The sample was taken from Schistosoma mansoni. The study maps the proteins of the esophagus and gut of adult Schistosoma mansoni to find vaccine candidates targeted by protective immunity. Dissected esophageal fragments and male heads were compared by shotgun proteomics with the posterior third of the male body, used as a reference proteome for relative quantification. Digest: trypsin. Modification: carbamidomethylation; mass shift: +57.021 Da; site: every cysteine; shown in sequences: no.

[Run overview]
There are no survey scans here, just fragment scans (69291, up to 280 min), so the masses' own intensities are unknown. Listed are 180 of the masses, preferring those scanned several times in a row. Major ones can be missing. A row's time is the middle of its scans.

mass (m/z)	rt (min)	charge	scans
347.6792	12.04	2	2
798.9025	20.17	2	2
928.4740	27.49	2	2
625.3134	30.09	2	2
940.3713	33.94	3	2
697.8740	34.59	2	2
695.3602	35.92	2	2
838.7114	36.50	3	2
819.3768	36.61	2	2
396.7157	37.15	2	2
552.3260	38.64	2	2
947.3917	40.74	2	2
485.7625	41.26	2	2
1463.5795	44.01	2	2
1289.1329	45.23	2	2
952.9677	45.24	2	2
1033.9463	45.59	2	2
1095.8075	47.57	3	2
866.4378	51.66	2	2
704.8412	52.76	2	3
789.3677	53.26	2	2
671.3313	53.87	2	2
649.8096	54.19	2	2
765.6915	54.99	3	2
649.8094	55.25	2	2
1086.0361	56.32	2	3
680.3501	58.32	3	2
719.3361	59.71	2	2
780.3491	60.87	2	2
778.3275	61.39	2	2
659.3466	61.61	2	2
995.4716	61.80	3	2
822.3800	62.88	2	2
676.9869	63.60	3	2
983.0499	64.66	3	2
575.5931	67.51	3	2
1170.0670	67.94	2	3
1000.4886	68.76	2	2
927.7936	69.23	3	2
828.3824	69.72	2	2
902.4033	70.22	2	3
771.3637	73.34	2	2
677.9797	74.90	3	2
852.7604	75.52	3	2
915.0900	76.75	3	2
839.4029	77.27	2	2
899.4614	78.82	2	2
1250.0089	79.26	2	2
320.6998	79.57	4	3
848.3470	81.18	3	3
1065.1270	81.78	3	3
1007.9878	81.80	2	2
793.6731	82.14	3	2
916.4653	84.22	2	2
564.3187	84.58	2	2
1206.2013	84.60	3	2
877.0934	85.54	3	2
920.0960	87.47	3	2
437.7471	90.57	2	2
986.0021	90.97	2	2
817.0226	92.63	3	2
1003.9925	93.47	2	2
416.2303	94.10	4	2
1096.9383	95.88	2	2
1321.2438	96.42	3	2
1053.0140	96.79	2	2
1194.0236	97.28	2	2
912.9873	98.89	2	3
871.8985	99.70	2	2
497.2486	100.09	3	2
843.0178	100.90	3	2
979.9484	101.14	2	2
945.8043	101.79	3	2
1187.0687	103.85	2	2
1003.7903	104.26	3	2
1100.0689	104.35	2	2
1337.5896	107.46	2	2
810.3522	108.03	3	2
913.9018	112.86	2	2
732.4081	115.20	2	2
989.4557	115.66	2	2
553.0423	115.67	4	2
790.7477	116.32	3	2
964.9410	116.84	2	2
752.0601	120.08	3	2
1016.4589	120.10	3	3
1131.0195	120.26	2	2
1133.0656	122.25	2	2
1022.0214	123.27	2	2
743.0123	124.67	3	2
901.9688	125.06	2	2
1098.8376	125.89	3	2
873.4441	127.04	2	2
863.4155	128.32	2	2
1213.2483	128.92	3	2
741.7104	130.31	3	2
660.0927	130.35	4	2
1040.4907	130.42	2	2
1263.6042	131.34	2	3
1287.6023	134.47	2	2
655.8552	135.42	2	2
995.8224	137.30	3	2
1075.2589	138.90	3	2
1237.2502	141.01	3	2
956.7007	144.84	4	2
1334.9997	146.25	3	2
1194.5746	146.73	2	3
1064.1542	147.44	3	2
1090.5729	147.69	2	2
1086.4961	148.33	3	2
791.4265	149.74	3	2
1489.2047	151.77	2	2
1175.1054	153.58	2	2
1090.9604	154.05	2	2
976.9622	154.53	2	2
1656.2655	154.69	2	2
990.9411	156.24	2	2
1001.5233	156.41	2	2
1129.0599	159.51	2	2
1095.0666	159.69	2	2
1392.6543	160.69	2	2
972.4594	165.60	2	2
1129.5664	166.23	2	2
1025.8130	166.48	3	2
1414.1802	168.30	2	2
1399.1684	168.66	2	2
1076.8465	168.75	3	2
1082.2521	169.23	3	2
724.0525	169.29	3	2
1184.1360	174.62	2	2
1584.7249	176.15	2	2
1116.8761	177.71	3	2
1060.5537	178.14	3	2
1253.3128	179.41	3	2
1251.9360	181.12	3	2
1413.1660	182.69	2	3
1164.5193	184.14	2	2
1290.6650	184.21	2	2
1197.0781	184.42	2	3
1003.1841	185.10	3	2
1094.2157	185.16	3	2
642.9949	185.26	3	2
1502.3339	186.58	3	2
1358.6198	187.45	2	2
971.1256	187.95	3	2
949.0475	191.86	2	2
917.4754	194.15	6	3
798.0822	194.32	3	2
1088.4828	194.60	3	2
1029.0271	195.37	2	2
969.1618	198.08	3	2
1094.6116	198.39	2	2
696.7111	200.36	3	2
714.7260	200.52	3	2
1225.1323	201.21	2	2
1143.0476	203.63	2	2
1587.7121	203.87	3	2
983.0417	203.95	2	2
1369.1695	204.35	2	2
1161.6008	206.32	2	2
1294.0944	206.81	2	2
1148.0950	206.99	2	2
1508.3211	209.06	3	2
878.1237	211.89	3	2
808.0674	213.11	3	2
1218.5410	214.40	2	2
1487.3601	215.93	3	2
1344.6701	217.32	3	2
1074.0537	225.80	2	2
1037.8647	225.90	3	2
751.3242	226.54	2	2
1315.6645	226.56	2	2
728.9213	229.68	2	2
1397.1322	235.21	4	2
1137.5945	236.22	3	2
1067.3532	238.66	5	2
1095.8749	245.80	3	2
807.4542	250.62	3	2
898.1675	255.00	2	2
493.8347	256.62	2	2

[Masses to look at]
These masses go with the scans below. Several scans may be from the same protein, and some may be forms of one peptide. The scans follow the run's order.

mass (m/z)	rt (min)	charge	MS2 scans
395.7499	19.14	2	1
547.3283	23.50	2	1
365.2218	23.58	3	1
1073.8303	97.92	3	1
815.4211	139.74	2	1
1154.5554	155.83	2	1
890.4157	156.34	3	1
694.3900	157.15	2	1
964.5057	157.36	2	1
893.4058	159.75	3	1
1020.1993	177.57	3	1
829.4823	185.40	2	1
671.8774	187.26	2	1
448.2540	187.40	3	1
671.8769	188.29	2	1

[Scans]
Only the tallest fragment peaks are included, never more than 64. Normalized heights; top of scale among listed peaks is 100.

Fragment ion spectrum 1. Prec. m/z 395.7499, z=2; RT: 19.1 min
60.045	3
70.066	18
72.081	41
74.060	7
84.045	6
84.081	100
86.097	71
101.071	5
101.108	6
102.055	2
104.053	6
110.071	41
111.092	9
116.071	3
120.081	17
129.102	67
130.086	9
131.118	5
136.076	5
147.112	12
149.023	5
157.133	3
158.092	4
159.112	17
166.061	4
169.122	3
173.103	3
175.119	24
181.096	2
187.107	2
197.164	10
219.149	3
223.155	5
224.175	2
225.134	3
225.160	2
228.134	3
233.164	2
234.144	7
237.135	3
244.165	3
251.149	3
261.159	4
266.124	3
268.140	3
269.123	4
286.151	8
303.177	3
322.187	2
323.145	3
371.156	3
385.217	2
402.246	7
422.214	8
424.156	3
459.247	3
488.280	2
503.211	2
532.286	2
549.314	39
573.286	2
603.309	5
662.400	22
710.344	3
Fragment ions: 175.119: y_1; 662.400: y_6; 158.092: y_1-NH3; 101.108: a_1; 72.081: immonium V; 84.081: immonium K-NH3; 86.097: immonium L/I; 120.081: immonium F
Potential peptides:
#1 KGFVAIR | 0.75
#2 anything else | 0.25

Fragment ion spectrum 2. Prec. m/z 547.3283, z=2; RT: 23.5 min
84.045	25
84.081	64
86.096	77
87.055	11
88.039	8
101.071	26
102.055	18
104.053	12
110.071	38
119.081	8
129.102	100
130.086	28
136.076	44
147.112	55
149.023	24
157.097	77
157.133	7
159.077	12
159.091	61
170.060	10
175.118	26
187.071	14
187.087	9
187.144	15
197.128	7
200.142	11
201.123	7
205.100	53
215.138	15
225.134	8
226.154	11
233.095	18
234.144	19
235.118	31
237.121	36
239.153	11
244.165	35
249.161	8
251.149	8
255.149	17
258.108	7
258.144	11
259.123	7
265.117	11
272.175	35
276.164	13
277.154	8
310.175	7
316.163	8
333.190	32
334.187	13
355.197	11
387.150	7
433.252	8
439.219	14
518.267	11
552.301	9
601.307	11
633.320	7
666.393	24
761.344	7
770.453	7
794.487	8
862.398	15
Fragment ions: 147.112: y_1; 234.144: y_2; 666.393: y_6; 794.487: y_7; 129.102: y_1-H2O; 130.086: y_1-NH3; 276.164: y_5-H2O 2+; 272.175: a_2; 334.187: internal PHV; 433.252: internal PHVV; 84.081: immonium K-NH3; 86.096: immonium L/I; 110.071: immonium H; 159.091: immonium W
Potential peptides:
#1 WIKPHVVSK | 0.99

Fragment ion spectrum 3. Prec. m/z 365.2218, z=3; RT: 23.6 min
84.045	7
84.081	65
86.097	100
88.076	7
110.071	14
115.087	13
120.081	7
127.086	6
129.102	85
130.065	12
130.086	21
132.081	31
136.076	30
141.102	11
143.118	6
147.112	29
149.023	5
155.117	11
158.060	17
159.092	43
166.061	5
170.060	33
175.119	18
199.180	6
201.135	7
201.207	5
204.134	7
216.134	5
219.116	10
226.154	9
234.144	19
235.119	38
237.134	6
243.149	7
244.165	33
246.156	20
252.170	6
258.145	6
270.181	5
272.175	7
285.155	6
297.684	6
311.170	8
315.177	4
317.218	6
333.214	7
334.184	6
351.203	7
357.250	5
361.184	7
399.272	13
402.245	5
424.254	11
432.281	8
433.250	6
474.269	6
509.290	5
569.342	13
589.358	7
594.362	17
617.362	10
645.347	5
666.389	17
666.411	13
The same neutral mass as scan 2, at another charge and at about the same time. Shared peaks include scan 2's y_1, y_2 and y_6.
Fragment ions: 147.112: y_1; 234.144: y_2; 333.214: y_3; 432.281: y_4; 569.342: y_5; 666.389: y_6; 474.269: b_8 2+; 129.102: y_1-H2O; 130.086: y_1-NH3; 216.134: y_2-H2O; 645.347: b_5-NH3; 272.175: a_2; 334.184: internal PHV; 84.081: immonium K-NH3; 86.097: immonium L/I; 110.071: immonium H; 159.092: immonium W
Potential peptides:
#1 WIKPHVVSK | 0.99

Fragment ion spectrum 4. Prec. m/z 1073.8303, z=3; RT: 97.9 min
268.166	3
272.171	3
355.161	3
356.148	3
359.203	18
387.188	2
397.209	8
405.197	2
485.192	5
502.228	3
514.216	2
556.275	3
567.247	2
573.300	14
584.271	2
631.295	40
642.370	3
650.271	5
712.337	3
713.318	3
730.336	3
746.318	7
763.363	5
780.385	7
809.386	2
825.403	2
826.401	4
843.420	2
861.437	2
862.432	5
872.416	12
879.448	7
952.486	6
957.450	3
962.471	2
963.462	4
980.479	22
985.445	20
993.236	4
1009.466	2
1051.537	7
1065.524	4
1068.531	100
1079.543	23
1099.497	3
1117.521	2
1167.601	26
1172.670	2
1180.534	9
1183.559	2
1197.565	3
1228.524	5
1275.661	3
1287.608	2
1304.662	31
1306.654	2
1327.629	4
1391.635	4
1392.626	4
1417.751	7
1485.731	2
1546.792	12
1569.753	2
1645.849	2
Fragment ions: 405.197: y_3; 631.295: y_5; 746.318: y_6; 985.445: y_9; 1099.497: y_10; 1228.524: y_11; 780.385: b_6; 879.448: b_7; 1197.565: b_10; 1117.521: b_20 2+; 387.188: y_3-H2O; 650.271: b_5-NH3; 763.363: b_6-NH3; 861.437: b_7-H2O; 862.432: b_7-NH3; 1180.534: b_10-NH3; 1391.635: b_12-NH3; 268.166: internal PGL; 355.161: internal PAAD; 397.209: internal PGLE; 1392.626: b_12-NH3 isotope
Potential peptides:
#1 QICQHIVGM[+15.9949]NPNPGLESVENPAADPEEEK selected as M+1 | 0.90

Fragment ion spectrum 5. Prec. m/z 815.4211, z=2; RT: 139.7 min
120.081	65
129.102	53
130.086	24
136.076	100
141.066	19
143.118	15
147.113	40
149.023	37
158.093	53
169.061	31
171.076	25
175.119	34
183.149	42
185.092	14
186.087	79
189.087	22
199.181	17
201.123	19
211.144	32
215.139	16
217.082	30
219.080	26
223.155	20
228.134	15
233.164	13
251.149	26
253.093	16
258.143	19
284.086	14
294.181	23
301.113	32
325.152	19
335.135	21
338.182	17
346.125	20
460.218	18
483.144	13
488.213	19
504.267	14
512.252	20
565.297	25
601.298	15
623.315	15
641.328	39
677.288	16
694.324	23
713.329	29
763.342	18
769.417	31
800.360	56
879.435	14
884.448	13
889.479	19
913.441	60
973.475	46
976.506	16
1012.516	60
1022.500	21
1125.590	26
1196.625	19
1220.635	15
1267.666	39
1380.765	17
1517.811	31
Fragment ions: 147.113: y_1; 294.181: y_2; 512.252: y_4; 713.329: y_7; 800.360: y_8; 913.441: y_9; 1012.516: y_10; 1125.590: y_11; 129.102: y_1-H2O; 130.086: y_1-NH3; 488.213: b_5-NH3; 601.298: b_6-NH3; 143.118: a_2; 258.143: internal LSG; 335.135: internal YGN; 120.081: immonium F; 136.076: immonium Y
Potential peptides:
#1 GLYGNIVLSGGSSMFK | 0.98

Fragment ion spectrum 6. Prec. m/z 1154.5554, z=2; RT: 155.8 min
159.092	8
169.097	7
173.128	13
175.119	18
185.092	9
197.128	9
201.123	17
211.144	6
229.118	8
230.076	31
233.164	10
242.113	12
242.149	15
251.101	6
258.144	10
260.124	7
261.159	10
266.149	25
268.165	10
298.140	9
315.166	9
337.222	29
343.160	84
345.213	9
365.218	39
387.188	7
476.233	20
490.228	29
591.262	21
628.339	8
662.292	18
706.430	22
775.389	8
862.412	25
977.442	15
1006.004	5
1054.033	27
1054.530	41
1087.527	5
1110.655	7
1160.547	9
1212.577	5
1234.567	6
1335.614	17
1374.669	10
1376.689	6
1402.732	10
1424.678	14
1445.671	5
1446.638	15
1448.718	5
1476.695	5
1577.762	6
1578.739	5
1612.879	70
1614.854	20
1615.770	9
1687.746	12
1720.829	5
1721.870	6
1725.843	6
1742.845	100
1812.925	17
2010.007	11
Fragment ions: no ion series assigned
Potential peptides: unidentified

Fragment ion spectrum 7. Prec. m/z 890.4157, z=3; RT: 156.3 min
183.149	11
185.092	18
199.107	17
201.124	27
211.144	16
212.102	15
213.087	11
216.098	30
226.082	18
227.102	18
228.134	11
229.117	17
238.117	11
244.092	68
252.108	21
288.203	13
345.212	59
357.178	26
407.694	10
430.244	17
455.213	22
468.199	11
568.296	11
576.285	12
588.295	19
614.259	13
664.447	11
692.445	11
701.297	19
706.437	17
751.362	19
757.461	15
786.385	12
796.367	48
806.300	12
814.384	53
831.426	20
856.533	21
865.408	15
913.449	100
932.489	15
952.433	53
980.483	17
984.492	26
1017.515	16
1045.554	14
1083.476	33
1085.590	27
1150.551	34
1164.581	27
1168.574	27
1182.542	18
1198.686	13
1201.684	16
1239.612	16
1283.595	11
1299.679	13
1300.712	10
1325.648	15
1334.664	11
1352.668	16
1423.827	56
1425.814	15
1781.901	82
Fragment ions: 345.212: y_3; 588.295: y_5; 751.362: y_6; 865.408: y_7; 952.433: y_8; 1083.476: y_9; 1182.542: y_10; 1283.595: y_11; 252.108: b_2; 614.259: b_5; 701.297: b_6; 814.384: b_7; 407.694: b_7 2+; 913.449: b_8; 984.492: b_9; 229.117: y_4-NH3 2+; 468.199: b_4-H2O; 796.367: b_7-H2O; 1168.574: b_11-H2O; 1239.612: b_12-H2O; 786.385: a_7
Potential peptides:
#1 NHSFQSLVATTAETVMSNYNEPTK | 0.90

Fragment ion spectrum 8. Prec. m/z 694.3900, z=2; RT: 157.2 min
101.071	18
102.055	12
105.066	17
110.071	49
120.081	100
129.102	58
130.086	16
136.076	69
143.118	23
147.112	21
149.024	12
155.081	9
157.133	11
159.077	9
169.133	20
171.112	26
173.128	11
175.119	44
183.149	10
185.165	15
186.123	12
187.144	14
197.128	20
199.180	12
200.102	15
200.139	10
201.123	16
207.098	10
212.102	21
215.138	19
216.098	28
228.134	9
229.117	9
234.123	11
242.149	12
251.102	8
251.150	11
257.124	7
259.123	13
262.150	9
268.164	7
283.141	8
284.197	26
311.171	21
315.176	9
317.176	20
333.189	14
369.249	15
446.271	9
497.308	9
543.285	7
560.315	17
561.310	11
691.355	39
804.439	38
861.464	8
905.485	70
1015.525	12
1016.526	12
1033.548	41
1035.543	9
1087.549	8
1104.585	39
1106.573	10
Fragment ions: 175.119: y_1; 262.150: y_2; 333.189: y_3; 446.271: y_4; 560.315: y_5; 691.355: y_6; 804.439: y_7; 905.485: y_8; 1033.548: y_9; 1104.585: y_10; 171.112: b_2; 284.197: b_3; 315.176: y_3-H2O; 543.285: y_5-NH3; 1015.525: y_9-H2O; 1016.526: y_9-NH3; 1087.549: y_10-NH3; 143.118: a_2; 242.149: internal GIA; 101.071: immonium Q
Potential peptides:
#1 LGIAQTLMNLASR | 0.99

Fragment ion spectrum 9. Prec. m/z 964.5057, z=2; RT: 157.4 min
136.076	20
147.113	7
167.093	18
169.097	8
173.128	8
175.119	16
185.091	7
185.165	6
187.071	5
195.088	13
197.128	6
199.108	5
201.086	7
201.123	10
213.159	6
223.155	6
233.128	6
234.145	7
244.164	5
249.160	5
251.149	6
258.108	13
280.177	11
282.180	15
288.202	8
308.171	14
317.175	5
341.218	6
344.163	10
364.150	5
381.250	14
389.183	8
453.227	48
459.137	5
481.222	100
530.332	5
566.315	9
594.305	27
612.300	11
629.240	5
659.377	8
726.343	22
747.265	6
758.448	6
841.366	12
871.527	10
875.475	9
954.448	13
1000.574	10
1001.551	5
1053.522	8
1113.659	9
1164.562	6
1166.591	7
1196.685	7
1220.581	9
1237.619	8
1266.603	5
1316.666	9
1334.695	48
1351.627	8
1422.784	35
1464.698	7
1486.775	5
Fragment ions: 147.113: y_1; 234.145: y_2; 612.300: y_6; 726.343: y_7; 841.366: y_8; 954.448: y_9; 1053.522: y_10; 1166.591: y_11; 1334.695: y_13; 344.163: b_3; 481.222: b_4; 594.305: b_5; 875.475: b_8; 1316.666: y_13-H2O; 453.227: a_4; 566.315: a_5; 167.093: internal GH-CO; 169.097: internal PA; 185.165: internal IV-CO; 195.088: internal GH; 213.159: internal IV; 223.155: internal HL-CO; 251.149: internal HL; 282.180: internal LPA; 308.171: internal IGH; 381.250: internal PAIV; 136.076: immonium Y
Potential peptides:
#1 [+42.0106]-MIGHLPAIVIDNGTGYSK | 0.90
Apparently also in the isolation window: ADAADPEM[+15.9949]LELVELEIR [z=2] - 175.119: y_1; 187.071: b_2; 258.108: b_3; 288.202: y_2; 530.332: y_4; 871.527: y_7; 1486.775: y_12

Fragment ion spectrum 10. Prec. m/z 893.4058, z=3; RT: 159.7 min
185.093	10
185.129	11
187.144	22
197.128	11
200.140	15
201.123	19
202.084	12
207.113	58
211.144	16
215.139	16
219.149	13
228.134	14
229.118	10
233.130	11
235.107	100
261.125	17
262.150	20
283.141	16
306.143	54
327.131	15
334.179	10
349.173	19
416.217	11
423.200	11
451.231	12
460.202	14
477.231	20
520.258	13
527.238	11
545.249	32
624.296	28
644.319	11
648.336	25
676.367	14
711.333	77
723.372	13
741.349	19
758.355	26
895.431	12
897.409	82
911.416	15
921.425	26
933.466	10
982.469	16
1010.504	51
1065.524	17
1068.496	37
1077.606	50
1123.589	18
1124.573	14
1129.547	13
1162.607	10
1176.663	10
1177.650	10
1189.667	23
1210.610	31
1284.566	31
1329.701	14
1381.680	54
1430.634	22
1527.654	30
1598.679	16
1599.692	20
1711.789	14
Fragment ions: 545.249: y_4; 644.319: y_5; 758.355: y_6; 921.425: y_7; 1068.496: y_8; 1284.566: y_10; 1527.654: y_12; 1598.679: y_13; 1711.789: y_14; 235.107: b_2; 334.179: b_3; 520.258: b_4; 527.238: y_4-H2O; 897.409: y_15-NH3 2+; 207.113: a_2; 202.084: internal GGS; 1599.692: y_13 isotope
Potential peptides:
#1 YAVWFGGSVLANESEFYNVCHTK | 0.90

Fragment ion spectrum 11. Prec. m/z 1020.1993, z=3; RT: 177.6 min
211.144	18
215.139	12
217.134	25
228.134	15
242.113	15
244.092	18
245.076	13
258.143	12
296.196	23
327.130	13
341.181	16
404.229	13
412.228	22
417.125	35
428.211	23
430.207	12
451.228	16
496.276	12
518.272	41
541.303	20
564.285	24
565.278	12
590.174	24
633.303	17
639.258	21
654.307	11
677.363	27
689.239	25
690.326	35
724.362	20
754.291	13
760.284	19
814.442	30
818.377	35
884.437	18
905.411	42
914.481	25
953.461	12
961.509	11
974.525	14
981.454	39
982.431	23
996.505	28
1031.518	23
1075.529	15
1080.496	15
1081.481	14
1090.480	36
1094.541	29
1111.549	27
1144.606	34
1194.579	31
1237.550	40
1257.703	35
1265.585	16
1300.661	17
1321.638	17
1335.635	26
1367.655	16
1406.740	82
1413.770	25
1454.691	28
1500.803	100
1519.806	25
Fragment ions: 564.285: y_5; 677.363: y_6; 996.505: y_9; 1111.549: y_10; 1406.740: y_13; 1519.806: y_14; 974.525: b_20 2+; 1094.541: y_10-NH3; 341.181: b_4-H2O; 541.303: b_6-H2O
Potential peptides:
#1 SLTGTVIDSGDGVTHVIPVVDGYVIGSCIK | 0.60
#2 anything else | 0.40
Apparently also in the isolation window: LAENISGVILFEETLHQK [z=2] - 412.228: y_3; 428.211: b_4; 1031.518: y_8; 1144.606: y_9; 1413.770: y_12; 1500.803: y_13

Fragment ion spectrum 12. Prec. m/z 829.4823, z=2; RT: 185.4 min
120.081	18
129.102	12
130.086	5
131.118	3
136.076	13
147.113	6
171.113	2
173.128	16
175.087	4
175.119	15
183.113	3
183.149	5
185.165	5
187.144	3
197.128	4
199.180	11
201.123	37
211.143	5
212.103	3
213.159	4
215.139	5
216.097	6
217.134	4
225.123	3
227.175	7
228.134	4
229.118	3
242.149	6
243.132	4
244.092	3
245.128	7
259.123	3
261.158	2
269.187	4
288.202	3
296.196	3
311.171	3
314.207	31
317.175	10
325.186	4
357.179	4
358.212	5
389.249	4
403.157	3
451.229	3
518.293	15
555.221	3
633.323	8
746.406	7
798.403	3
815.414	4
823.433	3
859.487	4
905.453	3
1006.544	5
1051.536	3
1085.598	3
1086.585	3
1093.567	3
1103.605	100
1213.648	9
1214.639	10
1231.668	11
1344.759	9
Fragment ions: 175.119: y_1; 288.202: y_2; 389.249: y_3; 518.293: y_4; 633.323: y_5; 746.406: y_6; 859.487: y_7; 1103.605: y_9; 1231.668: y_10; 1344.759: y_11; 201.123: b_2; 314.207: b_3; 1085.598: y_9-H2O; 1086.585: y_9-NH3; 1213.648: y_10-H2O; 1214.639: y_10-NH3; 183.113: b_2-H2O; 296.196: b_3-H2O; 173.128: a_2; 187.144: internal TI-CO; 197.128: internal TI-H2O; 199.180: internal LL-CO; 215.139: internal TI; 217.134: internal PF-CO; 227.175: internal LL; 229.118: internal LD; 242.149: internal LQ; 245.128: internal PF; 261.158: internal FL; 358.212: internal PFL; 120.081: immonium F
Potential peptides:
#1 SLLLQPFLLDETIR | 0.99

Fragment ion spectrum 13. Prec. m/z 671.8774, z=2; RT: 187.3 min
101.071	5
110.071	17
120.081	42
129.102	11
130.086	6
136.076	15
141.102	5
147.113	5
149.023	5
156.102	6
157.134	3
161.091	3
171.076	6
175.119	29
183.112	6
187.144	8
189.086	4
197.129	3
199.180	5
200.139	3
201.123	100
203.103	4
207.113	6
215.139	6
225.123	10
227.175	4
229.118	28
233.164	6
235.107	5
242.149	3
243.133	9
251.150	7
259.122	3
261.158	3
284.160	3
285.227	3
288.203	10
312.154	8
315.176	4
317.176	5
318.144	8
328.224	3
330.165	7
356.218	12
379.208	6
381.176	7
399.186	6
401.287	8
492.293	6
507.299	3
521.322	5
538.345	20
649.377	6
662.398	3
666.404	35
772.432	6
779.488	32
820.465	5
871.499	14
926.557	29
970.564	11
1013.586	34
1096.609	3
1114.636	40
Fragment ions: 175.119: y_1; 288.203: y_2; 401.287: y_3; 538.345: y_4; 666.404: y_5; 779.488: y_6; 926.557: y_7; 1013.586: y_8; 507.299: y_8 2+; 1114.636: y_9; 229.118: b_2; 330.165: b_3; 521.322: y_4-NH3; 649.377: y_5-NH3; 312.154: b_3-H2O; 399.186: b_4-H2O; 201.123: a_2; 161.091: internal TS-CO; 171.076: internal TS-H2O; 187.144: internal IT-CO; 189.086: internal TS; 197.129: internal IT-H2O; 199.180: internal LL-CO; 207.113: internal SF-CO; 215.139: internal IT; 227.175: internal LL; 233.164: internal FI-CO; 235.107: internal SF; 242.149: internal IQ; 251.150: internal HL; 261.158: internal FI; 379.208: internal IQH; 492.293: internal IQHL; 101.071: immonium Q; 110.071: immonium H; 120.081: immonium F
Potential peptides:
#1 DITSFIQHLLR | 0.99

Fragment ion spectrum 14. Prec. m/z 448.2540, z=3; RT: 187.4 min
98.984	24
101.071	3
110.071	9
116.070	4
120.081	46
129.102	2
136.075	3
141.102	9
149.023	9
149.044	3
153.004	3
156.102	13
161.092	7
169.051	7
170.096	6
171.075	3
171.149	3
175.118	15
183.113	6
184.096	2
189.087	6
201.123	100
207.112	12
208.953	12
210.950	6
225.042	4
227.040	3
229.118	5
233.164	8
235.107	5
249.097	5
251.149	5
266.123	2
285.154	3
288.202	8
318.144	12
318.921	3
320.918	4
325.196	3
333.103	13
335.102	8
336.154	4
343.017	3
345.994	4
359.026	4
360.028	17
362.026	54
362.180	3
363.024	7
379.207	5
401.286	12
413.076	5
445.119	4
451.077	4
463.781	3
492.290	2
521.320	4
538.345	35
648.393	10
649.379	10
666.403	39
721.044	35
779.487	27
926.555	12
Same neutral mass as scan 13, in a different charge state and at about the same time. Shared peaks include that scan's b_2, y_1, y_2, y_3, y_4, y_5, y_6 and y_7.
Fragment ions: 175.118: y_1; 288.202: y_2; 401.286: y_3; 538.345: y_4; 666.403: y_5; 779.487: y_6; 926.555: y_7; 463.781: y_7 2+; 229.118: b_2; 521.320: y_4-NH3; 649.379: y_5-NH3; 325.196: y_5-NH3 2+; 201.123: a_2; 161.092: internal TS-CO; 171.075: internal TS-H2O; 189.087: internal TS; 207.112: internal SF-CO; 235.107: internal SF; 251.149: internal HL; 266.123: internal QH; 318.144: internal TSF-H2O; 336.154: internal TSF; 379.207: internal IQH; 492.290: internal IQHL; 101.071: immonium Q; 110.071: immonium H; 120.081: immonium F
Potential peptides:
#1 DITSFIQHLLR | 0.99

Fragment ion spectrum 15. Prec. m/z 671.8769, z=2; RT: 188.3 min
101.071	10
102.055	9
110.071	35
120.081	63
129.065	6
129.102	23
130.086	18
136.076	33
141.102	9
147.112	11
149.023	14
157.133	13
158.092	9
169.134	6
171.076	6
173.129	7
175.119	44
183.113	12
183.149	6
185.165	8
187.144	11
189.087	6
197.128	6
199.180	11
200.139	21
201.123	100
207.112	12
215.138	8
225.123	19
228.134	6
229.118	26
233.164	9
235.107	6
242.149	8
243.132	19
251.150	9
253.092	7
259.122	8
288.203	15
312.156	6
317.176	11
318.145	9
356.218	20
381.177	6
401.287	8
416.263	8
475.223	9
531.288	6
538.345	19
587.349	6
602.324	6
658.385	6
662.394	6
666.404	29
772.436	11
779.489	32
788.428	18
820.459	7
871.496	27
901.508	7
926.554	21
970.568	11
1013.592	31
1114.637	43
The same neutral mass as scan 14, in a different charge state. Recurring here: that scan's b_2, y_1, y_2, y_3, y_4, y_5, y_6 and y_7.
Fragment ions: 175.119: y_1; 288.203: y_2; 401.287: y_3; 538.345: y_4; 666.404: y_5; 779.489: y_6; 926.554: y_7; 1013.592: y_8; 1114.637: y_9; 229.118: b_2; 158.092: y_1-NH3; 312.156: b_3-H2O; 201.123: a_2; 171.076: internal TS-H2O; 187.144: internal IT-CO; 189.087: internal TS; 197.128: internal IT-H2O; 207.112: internal SF-CO; 215.138: internal IT; 235.107: internal SF; 242.149: internal IQ; 251.150: internal HL; 101.071: immonium Q; 110.071: immonium H; 120.081: immonium F
Potential peptides:
#1 DITSFIQHLLR | 0.99

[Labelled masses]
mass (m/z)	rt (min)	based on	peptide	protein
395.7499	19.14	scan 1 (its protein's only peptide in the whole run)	KGFVAIR (uncertain)	ZP domain-containing protein (A0A5K4F1C8), if the peptide is right (rests on one peptide)
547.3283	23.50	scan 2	WIKPHVVSK	Prolyl oligopeptidase (S09 family) (A0A3Q0KVF2)
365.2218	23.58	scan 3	WIKPHVVSK	Prolyl oligopeptidase (S09 family) (A0A3Q0KVF2)
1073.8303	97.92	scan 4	QICQHIVGM[+15.9949]NPNPGLESVENPAADPEEEK selected as M+1	Elongation factor Ts, mitochondrial (G4V8Y1)
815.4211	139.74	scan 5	GLYGNIVLSGGSSMFK	Prolyl oligopeptidase (S09 family) (A0A3Q0KVF2)
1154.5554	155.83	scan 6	not assigned	-
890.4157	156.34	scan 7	NHSFQSLVATTAETVMSNYNEPTK	Elongation factor Ts, mitochondrial (G4V8Y1)
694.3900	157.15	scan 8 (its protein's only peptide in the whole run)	LGIAQTLMNLASR	N-terminal amino-acid N(alpha)-acetyltransferase NatA (A0A5K4EDV6) (rests on one peptide)
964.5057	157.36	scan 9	[+42.0106]-MIGHLPAIVIDNGTGYSK	Prolyl oligopeptidase (S09 family) (A0A3Q0KVF2)
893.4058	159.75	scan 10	YAVWFGGSVLANESEFYNVCHTK	Prolyl oligopeptidase (S09 family) (A0A3Q0KVF2)
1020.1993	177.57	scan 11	SLTGTVIDSGDGVTHVIPVVDGYVIGSCIK (uncertain)	Prolyl oligopeptidase (S09 family) (A0A3Q0KVF2), if the peptide is right
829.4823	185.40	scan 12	SLLLQPFLLDETIR	Elongation factor Ts, mitochondrial (G4V8Y1)
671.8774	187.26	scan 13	DITSFIQHLLR	Prolyl oligopeptidase (S09 family) (A0A3Q0KVF2)
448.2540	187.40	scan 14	DITSFIQHLLR	Prolyl oligopeptidase (S09 family) (A0A3Q0KVF2)
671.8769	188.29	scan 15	DITSFIQHLLR	Prolyl oligopeptidase (S09 family) (A0A3Q0KVF2)

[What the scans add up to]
- Scans 2, 3, 5, 9, 10, 13, 14 and 15: 5 peptides of Prolyl oligopeptidase (S09 family) (A0A3Q0KVF2). These scans cover residues 1-18, 202-212, 255-263, 317-332 and 378-400 of its 421 residues. Scan 11 may belong here too.
- Scans 4, 7 and 12: 3 peptides of Elongation factor Ts, mitochondrial (G4V8Y1). These scans cover residues 113-136 and 240-282 of its 314 residues.